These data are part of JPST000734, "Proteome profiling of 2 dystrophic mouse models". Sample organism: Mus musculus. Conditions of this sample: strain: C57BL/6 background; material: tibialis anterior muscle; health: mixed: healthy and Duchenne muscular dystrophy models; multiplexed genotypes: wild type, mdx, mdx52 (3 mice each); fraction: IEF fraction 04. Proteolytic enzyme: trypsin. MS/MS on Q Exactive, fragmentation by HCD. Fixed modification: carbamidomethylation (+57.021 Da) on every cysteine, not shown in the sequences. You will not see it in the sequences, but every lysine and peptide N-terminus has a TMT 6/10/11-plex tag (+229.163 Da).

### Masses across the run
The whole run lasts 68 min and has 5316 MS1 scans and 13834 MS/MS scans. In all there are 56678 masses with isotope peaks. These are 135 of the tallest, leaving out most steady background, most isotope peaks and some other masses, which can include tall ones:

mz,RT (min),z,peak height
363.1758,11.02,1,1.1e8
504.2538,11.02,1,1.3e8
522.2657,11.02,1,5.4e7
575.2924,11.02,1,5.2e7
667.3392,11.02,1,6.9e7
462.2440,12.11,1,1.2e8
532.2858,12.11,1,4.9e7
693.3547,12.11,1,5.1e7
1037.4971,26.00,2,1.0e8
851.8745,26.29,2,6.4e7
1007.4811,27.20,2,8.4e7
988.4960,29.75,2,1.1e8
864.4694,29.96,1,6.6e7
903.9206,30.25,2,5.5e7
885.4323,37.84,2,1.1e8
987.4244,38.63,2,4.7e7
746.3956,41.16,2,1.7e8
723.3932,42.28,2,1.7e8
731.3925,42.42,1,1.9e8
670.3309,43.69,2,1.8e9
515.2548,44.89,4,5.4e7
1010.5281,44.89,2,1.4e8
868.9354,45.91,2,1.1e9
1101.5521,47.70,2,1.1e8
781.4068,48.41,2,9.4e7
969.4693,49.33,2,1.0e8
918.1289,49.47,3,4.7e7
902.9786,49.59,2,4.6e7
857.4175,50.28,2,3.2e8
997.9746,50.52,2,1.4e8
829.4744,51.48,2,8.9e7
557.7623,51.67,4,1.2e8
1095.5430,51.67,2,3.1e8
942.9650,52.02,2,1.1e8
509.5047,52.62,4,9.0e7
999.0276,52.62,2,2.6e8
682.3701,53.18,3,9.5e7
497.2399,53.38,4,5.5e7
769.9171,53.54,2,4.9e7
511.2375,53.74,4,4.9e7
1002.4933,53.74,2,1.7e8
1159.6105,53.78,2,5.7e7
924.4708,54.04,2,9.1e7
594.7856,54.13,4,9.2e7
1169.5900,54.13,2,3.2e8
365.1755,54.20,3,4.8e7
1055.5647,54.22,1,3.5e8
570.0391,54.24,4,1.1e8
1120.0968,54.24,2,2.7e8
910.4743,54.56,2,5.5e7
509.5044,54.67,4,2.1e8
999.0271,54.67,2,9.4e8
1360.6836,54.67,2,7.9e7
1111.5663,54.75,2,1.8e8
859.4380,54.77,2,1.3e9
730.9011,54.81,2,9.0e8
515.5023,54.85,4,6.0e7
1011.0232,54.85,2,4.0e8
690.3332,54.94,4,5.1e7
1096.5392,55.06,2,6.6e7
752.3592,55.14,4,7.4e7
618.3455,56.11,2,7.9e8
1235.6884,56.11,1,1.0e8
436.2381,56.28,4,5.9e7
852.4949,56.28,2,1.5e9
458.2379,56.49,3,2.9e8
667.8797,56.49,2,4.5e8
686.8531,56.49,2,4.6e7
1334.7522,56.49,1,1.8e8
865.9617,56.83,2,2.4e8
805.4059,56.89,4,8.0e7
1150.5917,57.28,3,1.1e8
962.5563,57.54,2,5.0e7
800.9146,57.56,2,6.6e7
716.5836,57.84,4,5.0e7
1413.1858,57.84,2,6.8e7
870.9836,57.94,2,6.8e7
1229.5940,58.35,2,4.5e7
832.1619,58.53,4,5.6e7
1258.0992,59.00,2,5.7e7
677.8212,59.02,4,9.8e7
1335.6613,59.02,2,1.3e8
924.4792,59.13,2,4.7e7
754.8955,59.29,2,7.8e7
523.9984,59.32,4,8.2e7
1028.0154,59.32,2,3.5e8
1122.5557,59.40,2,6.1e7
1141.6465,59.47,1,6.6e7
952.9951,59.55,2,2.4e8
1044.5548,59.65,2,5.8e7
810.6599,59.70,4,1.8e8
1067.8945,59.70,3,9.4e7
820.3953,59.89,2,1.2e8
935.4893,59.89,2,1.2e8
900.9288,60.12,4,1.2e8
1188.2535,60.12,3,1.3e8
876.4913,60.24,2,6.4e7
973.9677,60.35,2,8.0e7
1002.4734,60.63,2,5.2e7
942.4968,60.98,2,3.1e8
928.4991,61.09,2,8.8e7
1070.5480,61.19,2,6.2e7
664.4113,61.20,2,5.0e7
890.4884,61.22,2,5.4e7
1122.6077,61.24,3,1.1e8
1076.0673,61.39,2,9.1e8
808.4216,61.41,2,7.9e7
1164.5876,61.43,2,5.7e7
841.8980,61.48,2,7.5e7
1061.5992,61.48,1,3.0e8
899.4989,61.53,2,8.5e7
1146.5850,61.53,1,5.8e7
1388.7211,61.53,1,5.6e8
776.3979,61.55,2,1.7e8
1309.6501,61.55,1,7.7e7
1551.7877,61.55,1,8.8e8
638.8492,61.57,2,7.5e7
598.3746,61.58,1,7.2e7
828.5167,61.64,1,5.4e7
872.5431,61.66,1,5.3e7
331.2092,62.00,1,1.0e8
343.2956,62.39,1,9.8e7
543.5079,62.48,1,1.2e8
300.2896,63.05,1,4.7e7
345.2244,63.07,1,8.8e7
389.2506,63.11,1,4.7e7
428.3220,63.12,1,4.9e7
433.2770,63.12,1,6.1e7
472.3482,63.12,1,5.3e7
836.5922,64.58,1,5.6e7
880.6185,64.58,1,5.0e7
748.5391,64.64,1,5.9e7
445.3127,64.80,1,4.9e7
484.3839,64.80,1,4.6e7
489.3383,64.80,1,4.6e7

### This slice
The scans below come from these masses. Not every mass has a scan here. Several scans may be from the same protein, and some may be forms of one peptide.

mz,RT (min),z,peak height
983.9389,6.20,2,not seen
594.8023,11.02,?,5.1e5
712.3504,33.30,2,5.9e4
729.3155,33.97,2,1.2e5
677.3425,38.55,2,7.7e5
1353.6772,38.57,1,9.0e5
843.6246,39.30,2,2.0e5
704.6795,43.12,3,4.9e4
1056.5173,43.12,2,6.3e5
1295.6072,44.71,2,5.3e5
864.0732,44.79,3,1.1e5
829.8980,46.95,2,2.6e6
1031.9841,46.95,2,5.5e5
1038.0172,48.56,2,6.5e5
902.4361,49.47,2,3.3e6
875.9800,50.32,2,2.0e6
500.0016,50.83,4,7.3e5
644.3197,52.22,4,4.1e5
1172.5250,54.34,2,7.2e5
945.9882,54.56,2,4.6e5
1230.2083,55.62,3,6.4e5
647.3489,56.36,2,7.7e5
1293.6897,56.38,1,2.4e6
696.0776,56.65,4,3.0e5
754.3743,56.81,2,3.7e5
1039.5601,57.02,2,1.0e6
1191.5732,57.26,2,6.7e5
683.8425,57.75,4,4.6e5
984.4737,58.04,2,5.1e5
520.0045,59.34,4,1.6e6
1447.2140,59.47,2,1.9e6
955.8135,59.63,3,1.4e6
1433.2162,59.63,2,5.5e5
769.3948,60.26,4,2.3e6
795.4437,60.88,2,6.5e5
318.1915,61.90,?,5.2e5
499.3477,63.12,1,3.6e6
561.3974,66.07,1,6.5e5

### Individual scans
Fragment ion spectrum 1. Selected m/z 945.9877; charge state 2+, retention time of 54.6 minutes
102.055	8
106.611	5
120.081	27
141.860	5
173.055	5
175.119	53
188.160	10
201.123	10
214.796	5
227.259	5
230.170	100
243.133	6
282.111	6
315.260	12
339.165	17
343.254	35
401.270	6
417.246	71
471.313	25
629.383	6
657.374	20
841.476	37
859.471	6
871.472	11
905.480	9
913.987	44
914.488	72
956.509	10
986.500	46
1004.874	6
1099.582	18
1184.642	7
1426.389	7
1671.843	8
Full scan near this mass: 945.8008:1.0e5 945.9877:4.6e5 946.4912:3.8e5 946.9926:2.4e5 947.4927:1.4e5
Fragment ions: 102.06: imm E, 175.12: y1, 230.17: tag ion, 243.13: int. LE, 315.26: a1, 343.25: b1, 417.25: y3, 471.31: b2, 629.38: a4, 657.37: b4, 841.48: y7-CH4SO, 871.47: b6, 905.48: y7, 913.99: precursor-CH4SO 2+, 914.49: precursor-CH4SO 2+ 13C, 956.51: y8-CH4SO, 986.50: b7, 1099.58: b8
Possible peptides:
- LQGEVDDLM[Oxidation]LDLER	confident, 99%
Protein: a variant or close relative of Myosin-4 (Myh4, Q5SX39)

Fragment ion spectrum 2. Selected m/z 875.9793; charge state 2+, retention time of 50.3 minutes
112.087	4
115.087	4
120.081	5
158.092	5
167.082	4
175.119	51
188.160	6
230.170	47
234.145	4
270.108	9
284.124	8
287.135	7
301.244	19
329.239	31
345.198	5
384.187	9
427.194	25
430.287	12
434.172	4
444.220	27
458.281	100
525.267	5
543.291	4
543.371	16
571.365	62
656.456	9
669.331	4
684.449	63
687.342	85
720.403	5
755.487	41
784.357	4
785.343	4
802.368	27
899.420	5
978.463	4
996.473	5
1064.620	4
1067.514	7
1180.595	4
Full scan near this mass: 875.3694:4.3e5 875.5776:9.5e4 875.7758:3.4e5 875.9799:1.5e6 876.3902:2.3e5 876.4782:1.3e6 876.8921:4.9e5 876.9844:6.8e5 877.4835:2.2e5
Fragment ions: 112.09: imm R-NH3, 158.09: y1-NH3, 175.12: y1, 230.17: tag ion, 270.11: int. PN[Deamidated]G, 301.24: a1, 329.24: b1, 427.19: y4-NH3, 430.29: a2, 444.22: y4, 458.28: b2, 543.29: y5, 543.37: a3, 571.37: b3, 656.46: a4, 669.33: y7-H2O, 684.45: b4, 687.34: y7, 755.49: b5, 784.36: y8-H2O, 785.34: y8-NH3, 802.37: y8, 899.42: y9, 978.46: y10-H2O, 996.47: y10, 1064.62: b8, 1067.51: y11, 1180.60: y12
Possible peptides:
- VEILAPPN[Deamidated]GSVPGDR	confident, 99%
Protein: Aminoacyl tRNA synthase complex-interacting multifunctional protein 1 (Aimp1, P31230)

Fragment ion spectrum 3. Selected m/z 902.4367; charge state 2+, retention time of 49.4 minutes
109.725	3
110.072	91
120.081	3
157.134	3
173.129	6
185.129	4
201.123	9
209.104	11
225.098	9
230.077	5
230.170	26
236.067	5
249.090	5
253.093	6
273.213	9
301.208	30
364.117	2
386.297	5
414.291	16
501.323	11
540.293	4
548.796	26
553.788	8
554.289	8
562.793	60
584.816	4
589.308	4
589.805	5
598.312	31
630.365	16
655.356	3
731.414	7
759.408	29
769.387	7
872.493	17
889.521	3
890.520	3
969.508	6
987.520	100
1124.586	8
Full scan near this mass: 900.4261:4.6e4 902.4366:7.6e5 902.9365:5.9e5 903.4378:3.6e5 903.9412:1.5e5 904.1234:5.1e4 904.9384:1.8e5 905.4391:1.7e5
Fragment ions: 110.07: imm H, 157.13: int. AL-CO, 173.13: int. IS-CO, 185.13: int. AL, 201.12: int. IS, 209.10: int. HA, 225.10: int. DH-CO, 230.08: int. ND, 230.17: tag ion, 249.09: y2-H2O, 253.09: int. DH, 273.21: a1, 301.21: b1, 364.12: y3-H2O, 386.30: a2, 414.29: b2, 501.32: b3, 553.79: b8-H2O 2+, 554.29: b8-H2O 2+ 13C, 562.79: b8 2+, 589.31: b9-H2O 2+, 589.81: b9-H2O 2+ 13C, 598.31: b9 2+, 630.37: b4, 731.41: a5, 759.41: b5, 769.39: b12 2+, 872.49: b6, 969.51: b7-H2O, 987.52: b7, 1124.59: b8
Possible peptides:
- AISEELDHALNDM[Oxidation]T	confident, 99%
Protein: Tropomyosin alpha-1 chain (Tpm1, P58771)

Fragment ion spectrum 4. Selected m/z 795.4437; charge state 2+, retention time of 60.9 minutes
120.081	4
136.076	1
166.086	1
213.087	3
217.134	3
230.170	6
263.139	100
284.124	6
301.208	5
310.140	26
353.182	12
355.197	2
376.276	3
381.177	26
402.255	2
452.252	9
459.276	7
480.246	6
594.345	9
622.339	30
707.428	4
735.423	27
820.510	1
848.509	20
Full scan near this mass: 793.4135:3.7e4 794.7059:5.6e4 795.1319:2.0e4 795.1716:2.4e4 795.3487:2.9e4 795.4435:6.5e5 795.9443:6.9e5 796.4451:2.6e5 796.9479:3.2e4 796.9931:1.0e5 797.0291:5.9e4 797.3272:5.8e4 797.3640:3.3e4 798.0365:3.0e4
Fragment ions: 120.08: imm F, 136.08: imm Y, 166.09: y1, 213.09: int. PD, 230.17: tag ion, 263.14: y2, 284.12: int. PDA, 301.21: b1, 310.14: int. PPD, 381.18: int. PPDA, 402.26: b2, 459.28: b3, 480.25: int. PPDAV, 594.35: a4, 622.34: b4, 707.43: a5, 735.42: b5, 820.51: a6, 848.51: b6
Possible peptides:
- ATGYILPPDAVPF	confident, 99%
Protein: Nebulin (Neb, A0A571BF58)

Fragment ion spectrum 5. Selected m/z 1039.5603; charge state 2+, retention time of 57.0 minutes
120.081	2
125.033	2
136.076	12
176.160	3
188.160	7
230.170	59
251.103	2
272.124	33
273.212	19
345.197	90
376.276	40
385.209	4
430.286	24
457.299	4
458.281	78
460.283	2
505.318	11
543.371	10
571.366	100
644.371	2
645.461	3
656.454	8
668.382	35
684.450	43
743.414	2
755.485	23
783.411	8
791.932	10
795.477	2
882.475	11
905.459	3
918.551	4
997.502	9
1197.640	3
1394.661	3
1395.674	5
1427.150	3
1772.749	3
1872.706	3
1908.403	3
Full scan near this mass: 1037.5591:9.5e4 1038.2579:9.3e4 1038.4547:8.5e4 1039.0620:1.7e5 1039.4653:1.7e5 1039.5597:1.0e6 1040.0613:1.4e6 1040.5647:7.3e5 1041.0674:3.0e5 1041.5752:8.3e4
Fragment ions: 136.08: imm Y, 230.17: tag ion, 345.20: b1, 376.28: y1, 430.29: a2, 458.28: b2, 505.32: y2, 543.37: a3, 571.37: b3, 656.45: a4, 668.38: y3, 684.45: b4, 755.49: b5, 783.41: y4, 882.48: y5, 918.55: b6, 997.50: y6, 1394.66: y9, 1395.67: y9 13C
Possible peptides:
- DLLLAYYDVDYEK	leaning, 75%

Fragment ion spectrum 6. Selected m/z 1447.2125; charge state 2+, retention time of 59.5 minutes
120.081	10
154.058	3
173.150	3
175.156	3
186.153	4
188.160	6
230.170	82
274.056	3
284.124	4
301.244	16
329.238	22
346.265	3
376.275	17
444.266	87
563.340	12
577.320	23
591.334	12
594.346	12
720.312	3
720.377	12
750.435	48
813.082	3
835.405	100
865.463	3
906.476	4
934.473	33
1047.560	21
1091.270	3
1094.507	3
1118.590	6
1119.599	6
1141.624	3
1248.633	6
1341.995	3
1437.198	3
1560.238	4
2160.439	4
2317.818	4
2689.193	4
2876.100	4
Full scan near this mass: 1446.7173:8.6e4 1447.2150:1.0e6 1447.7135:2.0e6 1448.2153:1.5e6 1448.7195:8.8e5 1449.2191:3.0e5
Fragment ions: 120.08: imm F, 230.17: tag ion, 284.12: int. PEG, 301.24: a1, 329.24: b1, 376.28: y1, 444.27: b2, 563.34: a3, 577.32: y2-NH3, 591.33: b3, 594.35: y2, 720.38: b4, 750.44: y4, 835.41: b5, 865.46: y5, 906.48: a6, 934.47: b6, 1047.56: b7, 1118.59: b8, 1119.60: b8 13C
Possible peptides:
- VDFEDVIAEPEGTYSFDGVW[Dioxidation]K	fairly confident, 90%
Protein: Caveolin-3 (Cav3, P51637)

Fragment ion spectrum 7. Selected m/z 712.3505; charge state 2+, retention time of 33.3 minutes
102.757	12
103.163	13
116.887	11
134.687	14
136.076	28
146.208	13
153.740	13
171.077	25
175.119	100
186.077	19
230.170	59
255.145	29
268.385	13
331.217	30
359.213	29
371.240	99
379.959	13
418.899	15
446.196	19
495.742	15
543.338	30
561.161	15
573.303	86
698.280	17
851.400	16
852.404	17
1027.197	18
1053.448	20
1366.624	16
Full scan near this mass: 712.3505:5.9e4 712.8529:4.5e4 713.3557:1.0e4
Fragment ions: 136.08: imm Y, 175.12: y1, 230.17: tag ion, 255.15: y2-NH3, 331.22: a1, 359.21: b1, 371.24: y3, 573.30: b3, 851.40: b5, 852.40: b5 13C, 1053.45: b7
Possible peptides:
- EVDYDSDVPR	confident, 98%
Protein: GTP-binding protein 2 (Gtpbp2, Q3UJK4)

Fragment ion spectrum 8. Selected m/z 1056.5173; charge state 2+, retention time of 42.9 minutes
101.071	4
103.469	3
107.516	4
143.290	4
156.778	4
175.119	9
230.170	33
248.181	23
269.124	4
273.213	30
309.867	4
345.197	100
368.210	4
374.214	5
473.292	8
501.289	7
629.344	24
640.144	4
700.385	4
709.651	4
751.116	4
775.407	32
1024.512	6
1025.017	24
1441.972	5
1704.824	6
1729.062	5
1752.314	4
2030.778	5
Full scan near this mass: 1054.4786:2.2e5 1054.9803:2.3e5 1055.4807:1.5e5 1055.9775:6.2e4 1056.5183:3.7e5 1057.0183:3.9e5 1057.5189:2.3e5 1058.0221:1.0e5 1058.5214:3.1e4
Fragment ions: 101.07: imm Q, 175.12: y1, 230.17: tag ion, 345.20: b1, 374.21: y3, 473.29: a3, 501.29: b3, 629.34: b4, 700.39: b5, 775.41: y7, 1024.51: precursor-CH4SO 2+
Possible peptides:
- N[Deamidated]GVQAM[Oxidation]VEFDSVQSAQR	fairly confident, 85%
Protein: Heterogeneous nuclear ribonucleoprotein L (Hnrnpl, Q8R081)

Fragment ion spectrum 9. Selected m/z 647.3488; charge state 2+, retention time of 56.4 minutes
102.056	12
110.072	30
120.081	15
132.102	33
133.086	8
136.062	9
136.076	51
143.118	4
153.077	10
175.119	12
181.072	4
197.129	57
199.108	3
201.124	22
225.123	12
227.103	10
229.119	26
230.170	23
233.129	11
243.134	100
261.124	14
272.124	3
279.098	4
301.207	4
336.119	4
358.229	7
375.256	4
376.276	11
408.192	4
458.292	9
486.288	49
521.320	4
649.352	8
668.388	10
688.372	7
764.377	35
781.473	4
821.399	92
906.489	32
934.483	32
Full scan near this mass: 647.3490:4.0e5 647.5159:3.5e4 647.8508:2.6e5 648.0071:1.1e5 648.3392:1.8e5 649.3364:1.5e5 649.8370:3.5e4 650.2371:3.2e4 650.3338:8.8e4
Fragment ions: 102.06: imm E, 132.10: y1, 136.08: imm Y, 201.12: int. VE-CO, 229.12: int. VE, 230.17: tag ion, 243.13: y2-H2O, 279.10: int. YD, 301.21: b1, 336.12: int. YDG, 358.23: b2, 458.29: a3, 486.29: b3, 649.35: b4, 764.38: b5, 821.40: b6, 906.49: a7, 934.48: b7
Possible peptides:
- AGQYDGLVEL	confident, 99%
Protein: Sarcoplasmic/endoplasmic reticulum calcium ATPase 1 (Atp2a1, Q8R429)

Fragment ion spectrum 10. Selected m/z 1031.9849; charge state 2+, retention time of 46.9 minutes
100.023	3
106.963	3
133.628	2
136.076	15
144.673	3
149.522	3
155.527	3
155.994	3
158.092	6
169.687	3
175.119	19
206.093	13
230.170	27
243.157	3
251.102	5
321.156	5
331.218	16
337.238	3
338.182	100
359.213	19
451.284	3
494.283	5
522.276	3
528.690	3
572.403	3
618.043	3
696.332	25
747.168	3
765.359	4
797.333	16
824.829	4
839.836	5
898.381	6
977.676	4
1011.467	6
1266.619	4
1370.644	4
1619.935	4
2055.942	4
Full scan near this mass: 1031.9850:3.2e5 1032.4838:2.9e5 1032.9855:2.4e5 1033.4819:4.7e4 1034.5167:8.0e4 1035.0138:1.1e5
Fragment ions: 136.08: imm Y, 158.09: y1-NH3, 175.12: y1, 230.17: tag ion, 321.16: y2-NH3, 331.22: a1, 338.18: y2, 359.21: b1, 494.28: a2, 522.28: b2, 696.33: y6, 797.33: b4, 898.38: b5, 1011.47: b6
Possible peptides:
- EYCDTLQLDSGVDYR	confident, 99%
Protein: AFG1-like ATPase (Afg1l, Q3V384)

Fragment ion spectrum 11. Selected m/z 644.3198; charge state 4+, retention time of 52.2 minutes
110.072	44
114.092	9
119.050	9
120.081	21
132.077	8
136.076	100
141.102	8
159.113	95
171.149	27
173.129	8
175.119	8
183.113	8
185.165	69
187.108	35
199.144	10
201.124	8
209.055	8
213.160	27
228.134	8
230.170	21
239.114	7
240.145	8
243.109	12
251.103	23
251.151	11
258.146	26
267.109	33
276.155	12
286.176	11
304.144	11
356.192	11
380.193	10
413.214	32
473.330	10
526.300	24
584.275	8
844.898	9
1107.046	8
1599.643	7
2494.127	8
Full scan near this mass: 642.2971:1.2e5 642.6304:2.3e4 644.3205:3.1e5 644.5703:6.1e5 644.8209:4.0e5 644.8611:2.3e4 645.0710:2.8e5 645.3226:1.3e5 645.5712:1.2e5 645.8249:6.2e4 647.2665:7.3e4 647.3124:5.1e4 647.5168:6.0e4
Fragment ions: no ion series assigned
Possible peptides: none found

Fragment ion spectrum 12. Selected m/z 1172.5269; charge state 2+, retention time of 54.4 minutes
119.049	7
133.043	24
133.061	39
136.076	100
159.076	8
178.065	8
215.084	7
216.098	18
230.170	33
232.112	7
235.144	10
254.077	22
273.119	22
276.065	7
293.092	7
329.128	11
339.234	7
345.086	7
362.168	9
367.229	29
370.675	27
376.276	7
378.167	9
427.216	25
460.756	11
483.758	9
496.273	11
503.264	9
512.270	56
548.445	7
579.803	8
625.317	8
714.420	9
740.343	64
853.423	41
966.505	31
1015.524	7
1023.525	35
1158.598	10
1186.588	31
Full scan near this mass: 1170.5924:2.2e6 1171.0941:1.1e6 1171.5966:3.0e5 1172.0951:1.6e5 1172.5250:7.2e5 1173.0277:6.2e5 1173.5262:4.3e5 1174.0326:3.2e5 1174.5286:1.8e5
Fragment ions: 133.04: imm C(cam), 133.06: y1, 136.08: imm Y, 159.08: int. GT, 216.10: y2-H2O, 230.17: tag ion, 273.12: y3-H2O, 276.07: int. DC, 339.23: a1, 362.17: y4, 367.23: b1, 378.17: int. YVD, 496.27: b2, 625.32: b3, 740.34: b4, 853.42: b5, 966.51: b6, 1023.53: b7, 1158.60: a8, 1186.59: b8
Possible peptides:
- HEEDLLGYYVDCCVAGTN	confident, 99%
Protein: Myomesin 2 (Myom2, Q14BI5)

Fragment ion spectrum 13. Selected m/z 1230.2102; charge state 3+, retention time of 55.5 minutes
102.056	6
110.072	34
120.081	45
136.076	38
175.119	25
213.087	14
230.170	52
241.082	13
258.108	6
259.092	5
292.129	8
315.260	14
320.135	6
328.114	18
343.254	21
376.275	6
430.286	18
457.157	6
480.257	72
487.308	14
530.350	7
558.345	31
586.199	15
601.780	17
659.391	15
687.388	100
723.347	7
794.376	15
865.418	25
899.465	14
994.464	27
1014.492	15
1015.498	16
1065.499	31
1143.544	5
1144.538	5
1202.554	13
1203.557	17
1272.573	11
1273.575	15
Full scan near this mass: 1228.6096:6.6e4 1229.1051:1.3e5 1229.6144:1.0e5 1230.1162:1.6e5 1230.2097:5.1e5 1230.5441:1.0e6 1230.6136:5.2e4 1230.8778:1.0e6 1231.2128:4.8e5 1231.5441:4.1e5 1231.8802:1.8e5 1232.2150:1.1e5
Fragment ions: 102.06: imm E, 110.07: imm H, 120.08: imm F, 136.08: imm Y, 175.12: y1, 213.09: int. PD, 230.17: tag ion, 241.08: int. EE-H2O, 258.11: int. QE, 259.09: int. EE, 292.13: int. YQ, 315.26: a1, 328.11: int. PDD, 343.25: b1, 430.29: b2, 457.16: int. EPDD, 480.26: y4, 487.31: b3, 530.35: a4, 558.35: b4, 586.20: int. PDDEE, 601.78: y11 2+, 659.39: a5, 687.39: b5, 723.35: y6, 794.38: y7, 865.42: y8, 899.47: b7, 994.46: y9, 1014.49: b8, 1015.50: b8 13C, 1065.50: y10, 1143.54: b9, 1144.54: b9 13C, 1202.55: y11, 1203.56: y11 13C, 1272.57: b10, 1273.58: b10 13C
Possible peptides:
- LSGAEPDDEEYQEFEEM[Oxidation]LEHAEAAQDFASR	confident, 99%
Protein: Vacuole membrane protein 1 (Vmp1, Q99KU0)

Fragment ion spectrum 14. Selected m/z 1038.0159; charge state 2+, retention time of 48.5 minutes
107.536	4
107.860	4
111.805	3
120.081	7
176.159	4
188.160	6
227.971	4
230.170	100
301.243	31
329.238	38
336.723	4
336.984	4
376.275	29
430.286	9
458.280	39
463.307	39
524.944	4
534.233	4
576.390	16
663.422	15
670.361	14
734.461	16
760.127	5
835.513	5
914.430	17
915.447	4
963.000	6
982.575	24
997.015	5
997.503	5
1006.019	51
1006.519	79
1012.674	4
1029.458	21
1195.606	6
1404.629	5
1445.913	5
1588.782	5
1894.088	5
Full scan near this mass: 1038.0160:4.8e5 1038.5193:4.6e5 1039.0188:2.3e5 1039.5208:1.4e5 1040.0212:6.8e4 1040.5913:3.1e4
Fragment ions: 120.08: imm F, 230.17: tag ion, 301.24: a1, 329.24: b1, 376.28: y1, 430.29: a2, 458.28: b2, 463.31: y2, 576.39: y3, 663.42: y4, 670.36: b4-CH4SO, 734.46: y5, 835.51: y6, 914.43: b6-CH4SO, 982.58: y7, 1006.02: precursor-CH4SO 2+, 1006.52: precursor-CH4SO 2+ 13C, 1029.46: b7-CH4SO, 1195.61: y9-NH3
Possible peptides:
- VEM[Oxidation]EEDDFTASLSK	confident, 99%
Protein: Voltage-dependent calcium channel subunit alpha-2/delta-1 (Cacna2d1, O08532)

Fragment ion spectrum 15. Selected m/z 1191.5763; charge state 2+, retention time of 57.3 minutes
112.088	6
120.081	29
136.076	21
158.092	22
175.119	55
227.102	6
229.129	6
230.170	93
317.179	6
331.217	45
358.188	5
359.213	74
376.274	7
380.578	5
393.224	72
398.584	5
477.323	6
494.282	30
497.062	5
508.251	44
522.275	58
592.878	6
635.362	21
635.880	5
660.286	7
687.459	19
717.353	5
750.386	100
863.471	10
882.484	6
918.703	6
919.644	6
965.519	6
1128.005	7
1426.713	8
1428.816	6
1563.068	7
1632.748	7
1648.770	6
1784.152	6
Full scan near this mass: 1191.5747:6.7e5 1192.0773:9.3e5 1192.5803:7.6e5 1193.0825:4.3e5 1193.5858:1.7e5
Fragment ions: 112.09: imm R-NH3, 120.08: imm F, 136.08: imm Y, 158.09: y1-NH3, 175.12: y1, 229.13: y2-NH3, 230.17: tag ion, 331.22: a1, 359.21: b1, 393.22: y3, 494.28: a2, 508.25: y4, 522.28: b2, 635.36: b3, 750.39: b4, 863.47: b5
Possible peptides:
- EYLDLTASNNFYVDDFAR	fairly confident, 90%
Protein: UDP-glucose:glycoprotein glucosyltransferase 1 (Uggt1, Q6P5E4)

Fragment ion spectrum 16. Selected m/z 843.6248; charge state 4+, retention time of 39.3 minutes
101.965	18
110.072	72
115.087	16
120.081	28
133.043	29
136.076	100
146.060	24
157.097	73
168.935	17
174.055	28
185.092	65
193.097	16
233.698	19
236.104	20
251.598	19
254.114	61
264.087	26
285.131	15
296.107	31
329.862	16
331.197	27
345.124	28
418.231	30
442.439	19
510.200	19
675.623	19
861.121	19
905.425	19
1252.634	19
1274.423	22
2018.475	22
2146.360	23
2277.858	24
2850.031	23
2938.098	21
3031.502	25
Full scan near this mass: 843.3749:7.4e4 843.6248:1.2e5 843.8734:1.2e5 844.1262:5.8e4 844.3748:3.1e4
Fragment ions: no ion series assigned
Possible peptides: unidentified

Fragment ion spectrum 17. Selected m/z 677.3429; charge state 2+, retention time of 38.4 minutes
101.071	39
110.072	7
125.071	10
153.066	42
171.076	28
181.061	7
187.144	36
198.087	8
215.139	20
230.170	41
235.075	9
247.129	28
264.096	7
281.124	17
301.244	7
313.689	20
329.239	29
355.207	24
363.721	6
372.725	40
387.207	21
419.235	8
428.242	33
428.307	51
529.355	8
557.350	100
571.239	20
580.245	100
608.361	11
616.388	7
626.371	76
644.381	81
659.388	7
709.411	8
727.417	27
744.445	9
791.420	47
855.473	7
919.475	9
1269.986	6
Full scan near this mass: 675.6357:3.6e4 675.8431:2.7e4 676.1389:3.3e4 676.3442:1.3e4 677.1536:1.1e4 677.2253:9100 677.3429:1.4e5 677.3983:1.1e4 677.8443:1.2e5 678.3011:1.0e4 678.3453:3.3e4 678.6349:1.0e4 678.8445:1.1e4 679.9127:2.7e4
Fragment ions: 101.07: imm Q, 187.14: int. TL-CO, 215.14: int. TL, 230.17: tag ion, 235.08: int. SM[Oxidation], 247.13: y2, 301.24: a1, 329.24: b1, 428.31: b2, 529.36: a3, 557.35: b3, 616.39: a4, 626.37: b4-H2O, 644.38: b4, 727.42: b5-CH4SO, 791.42: b5, 855.47: b6-CH4SO, 919.48: b6
Possible peptides:
- VVESM[Oxidation]QSTLD	confident, 99%
Protein: Myosin-4 (Myh4, Q5SX39) (or a close relative)

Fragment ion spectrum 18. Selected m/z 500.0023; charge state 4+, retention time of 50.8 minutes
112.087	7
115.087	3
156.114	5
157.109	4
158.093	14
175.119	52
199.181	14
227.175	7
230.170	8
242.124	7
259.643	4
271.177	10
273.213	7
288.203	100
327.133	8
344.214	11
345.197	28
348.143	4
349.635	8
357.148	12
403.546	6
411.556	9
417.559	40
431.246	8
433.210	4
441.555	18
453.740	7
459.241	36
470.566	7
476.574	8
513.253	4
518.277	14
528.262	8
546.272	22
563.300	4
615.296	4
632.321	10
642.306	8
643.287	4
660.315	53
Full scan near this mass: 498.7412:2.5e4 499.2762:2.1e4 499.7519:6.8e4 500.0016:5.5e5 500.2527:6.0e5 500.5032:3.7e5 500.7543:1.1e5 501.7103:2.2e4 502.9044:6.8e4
Fragment ions: 112.09: imm R-NH3, 157.11: y1-H2O, 158.09: y1-NH3, 175.12: y1, 199.18: int. II-CO, 227.18: int. II, 230.17: tag ion, 271.18: y2-NH3, 288.20: y2, 345.20: b1, 348.14: y6-H2O 2+, 357.15: y6 2+, 431.25: a2, 459.24: b2, 518.28: a3, 528.26: b3-H2O, 546.27: b3, 632.32: a4, 642.31: b4-H2O, 643.29: b4-NH3, 660.32: b4
Possible peptides:
- DNSNIILLGDSQGDLR with a calcium ion in place of two protons (+37.947 Da); the site is not settled	tentative, 40%
Protein: Cytosolic 5'-nucleotidase 3A (Nt5c3a, Q9D020), if the peptide is right

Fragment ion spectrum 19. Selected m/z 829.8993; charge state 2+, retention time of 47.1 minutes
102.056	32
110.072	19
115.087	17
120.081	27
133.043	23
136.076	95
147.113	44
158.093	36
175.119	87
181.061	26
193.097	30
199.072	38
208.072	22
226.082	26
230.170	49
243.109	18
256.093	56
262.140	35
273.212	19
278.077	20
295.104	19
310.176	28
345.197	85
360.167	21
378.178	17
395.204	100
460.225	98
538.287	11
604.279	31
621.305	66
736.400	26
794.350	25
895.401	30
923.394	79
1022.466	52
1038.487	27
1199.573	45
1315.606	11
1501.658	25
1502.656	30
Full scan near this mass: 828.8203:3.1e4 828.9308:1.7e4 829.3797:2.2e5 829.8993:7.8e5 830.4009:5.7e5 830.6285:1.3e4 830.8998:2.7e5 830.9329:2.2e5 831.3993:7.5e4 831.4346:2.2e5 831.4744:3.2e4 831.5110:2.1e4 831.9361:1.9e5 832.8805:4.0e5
Fragment ions: 102.06: imm E, 136.08: imm Y, 158.09: y1-NH3, 175.12: y1, 230.17: tag ion, 345.20: b1, 378.18: y3-NH3, 395.20: y3, 460.23: b2, 604.28: b4, 736.40: y6, 794.35: b5, 895.40: a6, 923.39: b6, 1022.47: b7, 1038.49: y8-NH3, 1199.57: y10
Possible peptides:
- DDGSW[Trp->Kynurenin]EVIEGYR	fairly confident, 90%
Protein: Glutamate dehydrogenase 1, mitochondrial (Glud1, P26443)

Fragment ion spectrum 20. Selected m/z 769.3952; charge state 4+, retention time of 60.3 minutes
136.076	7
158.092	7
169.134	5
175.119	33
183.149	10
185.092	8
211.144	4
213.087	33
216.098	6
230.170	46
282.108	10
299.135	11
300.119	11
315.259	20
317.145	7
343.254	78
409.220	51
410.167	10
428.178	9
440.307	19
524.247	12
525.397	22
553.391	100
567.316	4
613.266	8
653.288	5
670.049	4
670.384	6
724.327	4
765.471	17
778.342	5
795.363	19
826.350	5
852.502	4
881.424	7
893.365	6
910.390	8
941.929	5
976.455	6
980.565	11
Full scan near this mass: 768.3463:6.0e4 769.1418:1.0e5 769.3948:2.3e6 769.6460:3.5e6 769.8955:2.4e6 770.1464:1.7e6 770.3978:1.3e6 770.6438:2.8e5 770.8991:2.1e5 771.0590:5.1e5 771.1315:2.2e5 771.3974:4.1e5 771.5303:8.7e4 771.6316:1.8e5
Fragment ions: 136.08: imm Y, 158.09: y1-NH3, 175.12: y1, 183.15: int. PI-CO, 185.09: int. PD-CO, 211.14: int. PI, 213.09: int. PD, 216.10: int. SQ, 230.17: tag ion, 282.11: int. PDS-H2O, 300.12: int. PDS, 315.26: a1, 343.25: b1, 409.22: y3, 428.18: int. PDSQ, 440.31: b2, 524.25: y4, 525.40: a3, 553.39: b3, 653.29: y5, 724.33: y6, 765.47: b5, 778.34: y7-NH3, 795.36: y7, 826.35: y15-NH3 2+, 852.50: b6, 893.37: y8-NH3, 910.39: y8, 941.93: y17 2+, 980.57: b7
Possible peptides:
- LPIPDSQVLTINPALPVEDAAEDYAR + a calcium ion in place of two protons (+37.947 Da) (site open)	fairly confident, 90%
Protein: 6-phosphogluconolactonase (Pgls, Q9CQ60)

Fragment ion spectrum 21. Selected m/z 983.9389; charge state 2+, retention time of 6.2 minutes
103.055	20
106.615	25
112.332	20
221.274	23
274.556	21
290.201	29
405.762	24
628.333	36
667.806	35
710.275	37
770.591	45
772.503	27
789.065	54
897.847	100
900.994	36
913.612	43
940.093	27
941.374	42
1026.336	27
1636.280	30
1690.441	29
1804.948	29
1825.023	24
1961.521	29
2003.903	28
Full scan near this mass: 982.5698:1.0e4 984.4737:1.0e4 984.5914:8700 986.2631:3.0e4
Fragment ions: no ion series assigned
Possible peptides: unassigned

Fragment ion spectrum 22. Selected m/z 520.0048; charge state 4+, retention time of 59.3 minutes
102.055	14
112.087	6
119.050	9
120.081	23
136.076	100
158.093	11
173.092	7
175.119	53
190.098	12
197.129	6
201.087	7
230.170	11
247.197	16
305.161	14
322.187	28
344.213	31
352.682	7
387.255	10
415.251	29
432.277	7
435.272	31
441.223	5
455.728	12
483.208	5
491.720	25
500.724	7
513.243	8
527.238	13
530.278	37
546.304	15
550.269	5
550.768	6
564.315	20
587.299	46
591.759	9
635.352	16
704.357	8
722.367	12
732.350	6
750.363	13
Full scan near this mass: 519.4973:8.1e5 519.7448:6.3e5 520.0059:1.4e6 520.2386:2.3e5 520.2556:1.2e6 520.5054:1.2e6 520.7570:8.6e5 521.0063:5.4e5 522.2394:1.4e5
Fragment ions: 102.06: imm E, 112.09: imm R-NH3, 120.08: imm F, 136.08: imm Y, 158.09: y1-NH3, 173.09: int. AE-CO, 175.12: y1, 201.09: int. AE, 230.17: tag ion, 305.16: y2-NH3, 322.19: y2, 344.21: b1, 387.26: a2, 415.25: b2, 435.27: y3, 530.28: b3, 546.30: y4-H2O, 550.27: y9 2+, 550.77: y9 2+ 13C, 564.32: y4, 587.30: b4, 635.35: y5, 722.37: a5, 732.35: b5-H2O, 750.36: b5
Possible peptides:
- NADGYIDAEELAEIFR and a sodium ion in place of a proton (+21.982 Da), position not fixed by the fragments	fairly confident, 90%
Protein: Troponin C, skeletal muscle (Tnnc2, P20801)

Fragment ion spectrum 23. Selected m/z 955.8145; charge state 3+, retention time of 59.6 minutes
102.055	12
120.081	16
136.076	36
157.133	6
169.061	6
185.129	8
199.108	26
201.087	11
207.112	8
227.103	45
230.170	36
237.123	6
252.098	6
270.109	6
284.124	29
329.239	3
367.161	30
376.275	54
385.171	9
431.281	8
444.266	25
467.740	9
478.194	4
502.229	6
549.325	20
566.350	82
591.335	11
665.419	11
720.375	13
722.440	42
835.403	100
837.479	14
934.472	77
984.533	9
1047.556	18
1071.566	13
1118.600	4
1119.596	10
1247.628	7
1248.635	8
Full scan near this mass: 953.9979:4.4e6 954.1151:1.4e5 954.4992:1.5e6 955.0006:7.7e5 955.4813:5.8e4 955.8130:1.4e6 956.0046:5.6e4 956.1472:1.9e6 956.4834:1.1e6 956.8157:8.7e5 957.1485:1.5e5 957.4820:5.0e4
Against scan 6, this peptide measures about 27.99 Da lighter. Shared peaks include scan 6's b2, b3, b4, b5, b6, b7, b8 and y1. Moved by the same mass: scan 6's y2 to 566.35, y4 to 722.44.
Fragment ions: 102.06: imm E, 120.08: imm F, 136.08: imm Y, 157.13: int. IA-CO, 185.13: int. IA, 199.11: int. EP-CO, 201.09: int. AE, 227.10: int. EP, 230.17: tag ion, 284.12: int. PEG, 329.24: b1, 376.28: y1, 385.17: int. PEGT, 444.27: b2, 549.33: y2-NH3, 566.35: y2, 591.34: b3, 665.42: y3, 720.38: b4, 722.44: y4, 835.40: b5, 934.47: b6, 984.53: y6, 1047.56: b7, 1071.57: y7, 1118.60: b8, 1247.63: b9, 1248.64: b9 13C
Possible peptides:
- VDFEDVIAEPEGTYSFDGVW[Trp->Kynurenin]K	fairly confident, 90%
Protein: Caveolin-3 (Cav3, P51637)

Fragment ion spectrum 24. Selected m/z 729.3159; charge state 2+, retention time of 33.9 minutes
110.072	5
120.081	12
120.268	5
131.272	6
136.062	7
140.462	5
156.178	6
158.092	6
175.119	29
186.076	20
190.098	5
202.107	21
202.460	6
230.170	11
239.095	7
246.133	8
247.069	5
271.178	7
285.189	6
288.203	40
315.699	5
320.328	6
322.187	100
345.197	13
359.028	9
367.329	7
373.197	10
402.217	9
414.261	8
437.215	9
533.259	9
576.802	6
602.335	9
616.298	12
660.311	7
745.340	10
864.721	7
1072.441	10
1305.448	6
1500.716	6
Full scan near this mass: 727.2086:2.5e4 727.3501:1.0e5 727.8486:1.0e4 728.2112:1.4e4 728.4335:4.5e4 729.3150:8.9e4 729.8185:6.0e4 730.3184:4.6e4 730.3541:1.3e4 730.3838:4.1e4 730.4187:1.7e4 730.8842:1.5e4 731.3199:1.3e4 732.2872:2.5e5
Fragment ions: 120.08: imm F, 158.09: y1-NH3, 175.12: y1, 230.17: tag ion, 322.19: y2, 345.20: b1, 402.22: b2, 437.22: y3, 533.26: b3, 616.30: b4-CH4SO, 745.34: b5-CH4SO, 1072.44: b8-CH4SO
Possible peptides:
- N[Deamidated]GMM[Oxidation]EPDDFR	fairly confident, 90%
- N[Deamidated]GMMEP[Oxidation]DDFR	doubtful, 5%
Protein: Alpha-actinin-3 (Actn3, O88990)

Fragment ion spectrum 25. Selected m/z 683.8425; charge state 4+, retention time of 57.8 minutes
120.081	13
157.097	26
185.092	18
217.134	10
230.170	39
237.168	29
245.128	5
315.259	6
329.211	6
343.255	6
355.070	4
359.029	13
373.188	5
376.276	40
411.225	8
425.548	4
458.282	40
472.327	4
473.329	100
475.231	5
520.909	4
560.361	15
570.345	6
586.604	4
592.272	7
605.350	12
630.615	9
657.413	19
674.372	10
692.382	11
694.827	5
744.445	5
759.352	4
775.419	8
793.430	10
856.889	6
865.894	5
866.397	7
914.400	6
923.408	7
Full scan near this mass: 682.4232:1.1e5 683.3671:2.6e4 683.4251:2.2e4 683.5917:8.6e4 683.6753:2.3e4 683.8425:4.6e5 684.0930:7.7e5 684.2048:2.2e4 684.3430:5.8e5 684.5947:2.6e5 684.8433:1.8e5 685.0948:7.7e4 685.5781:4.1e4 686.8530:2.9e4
Fragment ions: 120.08: imm F, 157.10: int. SP-CO, 185.09: int. SP, 217.13: int. PF-CO, 230.17: tag ion, 237.17: y2 2+, 245.13: int. PF, 315.26: a1, 329.21: y4 2+, 343.26: b1, 373.19: int. PFQ, 376.28: y1, 458.28: b2, 473.33: y2, 560.36: y3, 605.35: b3, 657.41: y4, 674.37: b4-H2O, 692.38: b4, 744.45: y5, 775.42: b5-H2O, 793.43: b5
Possible peptides:
- IDFSTPFQVEEVDDVSPSPK plus a calcium ion in place of two protons (+37.947 Da), site not determined	fairly confident, 90%
Protein: Synemin (Synm, Q70IV5)

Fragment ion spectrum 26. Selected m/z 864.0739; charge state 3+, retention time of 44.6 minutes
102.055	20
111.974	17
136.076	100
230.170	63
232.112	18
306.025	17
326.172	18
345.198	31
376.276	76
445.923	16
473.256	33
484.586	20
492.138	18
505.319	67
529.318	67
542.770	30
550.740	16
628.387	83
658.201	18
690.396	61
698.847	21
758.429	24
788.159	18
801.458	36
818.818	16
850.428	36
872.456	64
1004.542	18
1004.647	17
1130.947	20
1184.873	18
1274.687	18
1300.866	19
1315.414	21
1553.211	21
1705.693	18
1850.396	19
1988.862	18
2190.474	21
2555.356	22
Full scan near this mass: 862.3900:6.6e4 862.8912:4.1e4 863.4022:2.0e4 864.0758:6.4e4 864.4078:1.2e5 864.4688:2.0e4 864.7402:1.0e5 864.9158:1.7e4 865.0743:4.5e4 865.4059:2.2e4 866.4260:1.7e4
Fragment ions: 102.06: imm E, 136.08: imm Y, 230.17: tag ion, 345.20: b1, 376.28: y1, 505.32: y2, 529.32: b3, 628.39: b4, 690.40: y4, 850.43: y5, 872.46: b6
Possible peptides:
- DLAVEDTEEYSCVCGQEK	fairly confident, 90%
Protein: Obscurin (Obscn, A2AAJ9)

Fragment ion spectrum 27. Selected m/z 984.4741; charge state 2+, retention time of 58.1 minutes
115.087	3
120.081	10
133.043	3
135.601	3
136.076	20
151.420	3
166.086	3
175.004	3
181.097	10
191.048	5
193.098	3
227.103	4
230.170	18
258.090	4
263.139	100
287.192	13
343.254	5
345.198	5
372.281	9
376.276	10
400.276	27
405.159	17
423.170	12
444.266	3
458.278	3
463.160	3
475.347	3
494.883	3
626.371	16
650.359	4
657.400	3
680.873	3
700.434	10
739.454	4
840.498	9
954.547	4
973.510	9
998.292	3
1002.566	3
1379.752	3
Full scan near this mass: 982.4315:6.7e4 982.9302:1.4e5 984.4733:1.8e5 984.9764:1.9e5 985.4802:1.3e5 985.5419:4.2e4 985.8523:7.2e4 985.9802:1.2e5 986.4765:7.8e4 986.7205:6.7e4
Fragment ions: 120.08: imm F, 133.04: imm C(cam), 136.08: imm Y, 166.09: y1, 227.10: int. PE, 230.17: tag ion, 258.09: int. CP, 263.14: y2, 287.19: b1, 372.28: a2, 400.28: b2, 405.16: y3-H2O, 423.17: y3, 626.37: b4, 739.45: b5, 840.50: b6, 954.55: b7
Possible peptides:
- GLPELTNENGQYCPF	confident, 99%
Protein: Glycogen debranching enzyme (Agl, F8VPN4)

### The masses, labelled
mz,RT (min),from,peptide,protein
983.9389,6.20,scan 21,not assigned,-
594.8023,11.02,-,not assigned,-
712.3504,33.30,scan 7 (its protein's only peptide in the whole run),EVDYDSDVPR,Gtpbp2 (rests on one peptide)
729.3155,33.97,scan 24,N[Deamidated]GMM[Oxidation]EPDDFR (site uncertain),Actn3
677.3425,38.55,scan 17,VVESM[Oxidation]QSTLD,Myh4 (or a close relative)
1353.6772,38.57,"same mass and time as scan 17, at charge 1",VVESM[Oxidation]QSTLD,Myh4 (or a close relative)
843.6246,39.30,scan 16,not assigned,-
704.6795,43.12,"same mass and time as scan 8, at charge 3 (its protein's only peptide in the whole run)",N[Deamidated]GVQAM[Oxidation]VEFDSVQSAQR,Hnrnpl (rests on one peptide)
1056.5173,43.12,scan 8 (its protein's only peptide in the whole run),N[Deamidated]GVQAM[Oxidation]VEFDSVQSAQR,Hnrnpl (rests on one peptide)
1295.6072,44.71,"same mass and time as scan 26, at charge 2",DLAVEDTEEYSCVCGQEK,Obscn
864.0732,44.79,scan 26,DLAVEDTEEYSCVCGQEK,Obscn
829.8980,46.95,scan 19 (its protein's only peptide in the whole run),DDGSW[Trp->Kynurenin]EVIEGYR,Glud1 (rests on one peptide)
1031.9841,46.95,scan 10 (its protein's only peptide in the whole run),EYCDTLQLDSGVDYR,Afg1l (rests on one peptide)
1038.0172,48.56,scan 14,VEM[Oxidation]EEDDFTASLSK,Cacna2d1
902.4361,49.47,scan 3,AISEELDHALNDM[Oxidation]T,Tpm1
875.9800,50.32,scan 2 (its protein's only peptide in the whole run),VEILAPPN[Deamidated]GSVPGDR,Aimp1 (rests on one peptide)
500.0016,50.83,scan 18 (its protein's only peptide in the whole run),DNSNIILLGDSQGDLR with a calcium ion in place of two protons (+37.947 Da) (unlocalised) (only a guess),"Nt5c3a, if the peptide is right (rests on one peptide)"
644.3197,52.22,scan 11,not assigned,-
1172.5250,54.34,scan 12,HEEDLLGYYVDCCVAGTN,Myom2
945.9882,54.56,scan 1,LQGEVDDLM[Oxidation]LDLER,a variant or close relative of Myh4
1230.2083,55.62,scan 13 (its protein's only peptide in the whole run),LSGAEPDDEEYQEFEEM[Oxidation]LEHAEAAQDFASR,Vmp1 (rests on one peptide)
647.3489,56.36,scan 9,AGQYDGLVEL,Atp2a1
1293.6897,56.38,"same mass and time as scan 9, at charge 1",AGQYDGLVEL,Atp2a1
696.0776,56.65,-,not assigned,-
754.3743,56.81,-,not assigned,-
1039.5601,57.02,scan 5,DLLLAYYDVDYEK (uncertain),-
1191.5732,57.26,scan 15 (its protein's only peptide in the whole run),EYLDLTASNNFYVDDFAR,Uggt1 (rests on one peptide)
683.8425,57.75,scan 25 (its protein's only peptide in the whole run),"IDFSTPFQVEEVDDVSPSPK, carrying a calcium ion in place of two protons (+37.947 Da) at an undetermined site",Synm (rests on one peptide)
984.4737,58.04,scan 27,GLPELTNENGQYCPF,Agl
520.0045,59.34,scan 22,"NADGYIDAEELAEIFR, carrying a sodium ion in place of a proton (+21.982 Da) at an undetermined site",Tnnc2
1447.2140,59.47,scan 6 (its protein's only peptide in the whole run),VDFEDVIAEPEGTYSFDGVW[Dioxidation]K,Cav3 (rests on one peptide)
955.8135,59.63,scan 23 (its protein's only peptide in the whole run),VDFEDVIAEPEGTYSFDGVW[Trp->Kynurenin]K,Cav3 (rests on one peptide)
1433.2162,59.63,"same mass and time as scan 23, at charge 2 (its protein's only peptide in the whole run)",VDFEDVIAEPEGTYSFDGVW[Trp->Kynurenin]K,Cav3 (rests on one peptide)
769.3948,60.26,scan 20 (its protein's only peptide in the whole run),"LPIPDSQVLTINPALPVEDAAEDYAR and a calcium ion in place of two protons (+37.947 Da), position not fixed by the fragments",Pgls (rests on one peptide)
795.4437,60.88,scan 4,ATGYILPPDAVPF,Neb
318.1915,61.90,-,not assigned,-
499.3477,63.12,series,"likely an ethoxylated polymer, in a series with steps of C2H4O",-
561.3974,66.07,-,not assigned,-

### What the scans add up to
- Scans 1 and 17: 2 peptides of Myosin-4 (Myh4, Q5SX39) or of its close relatives.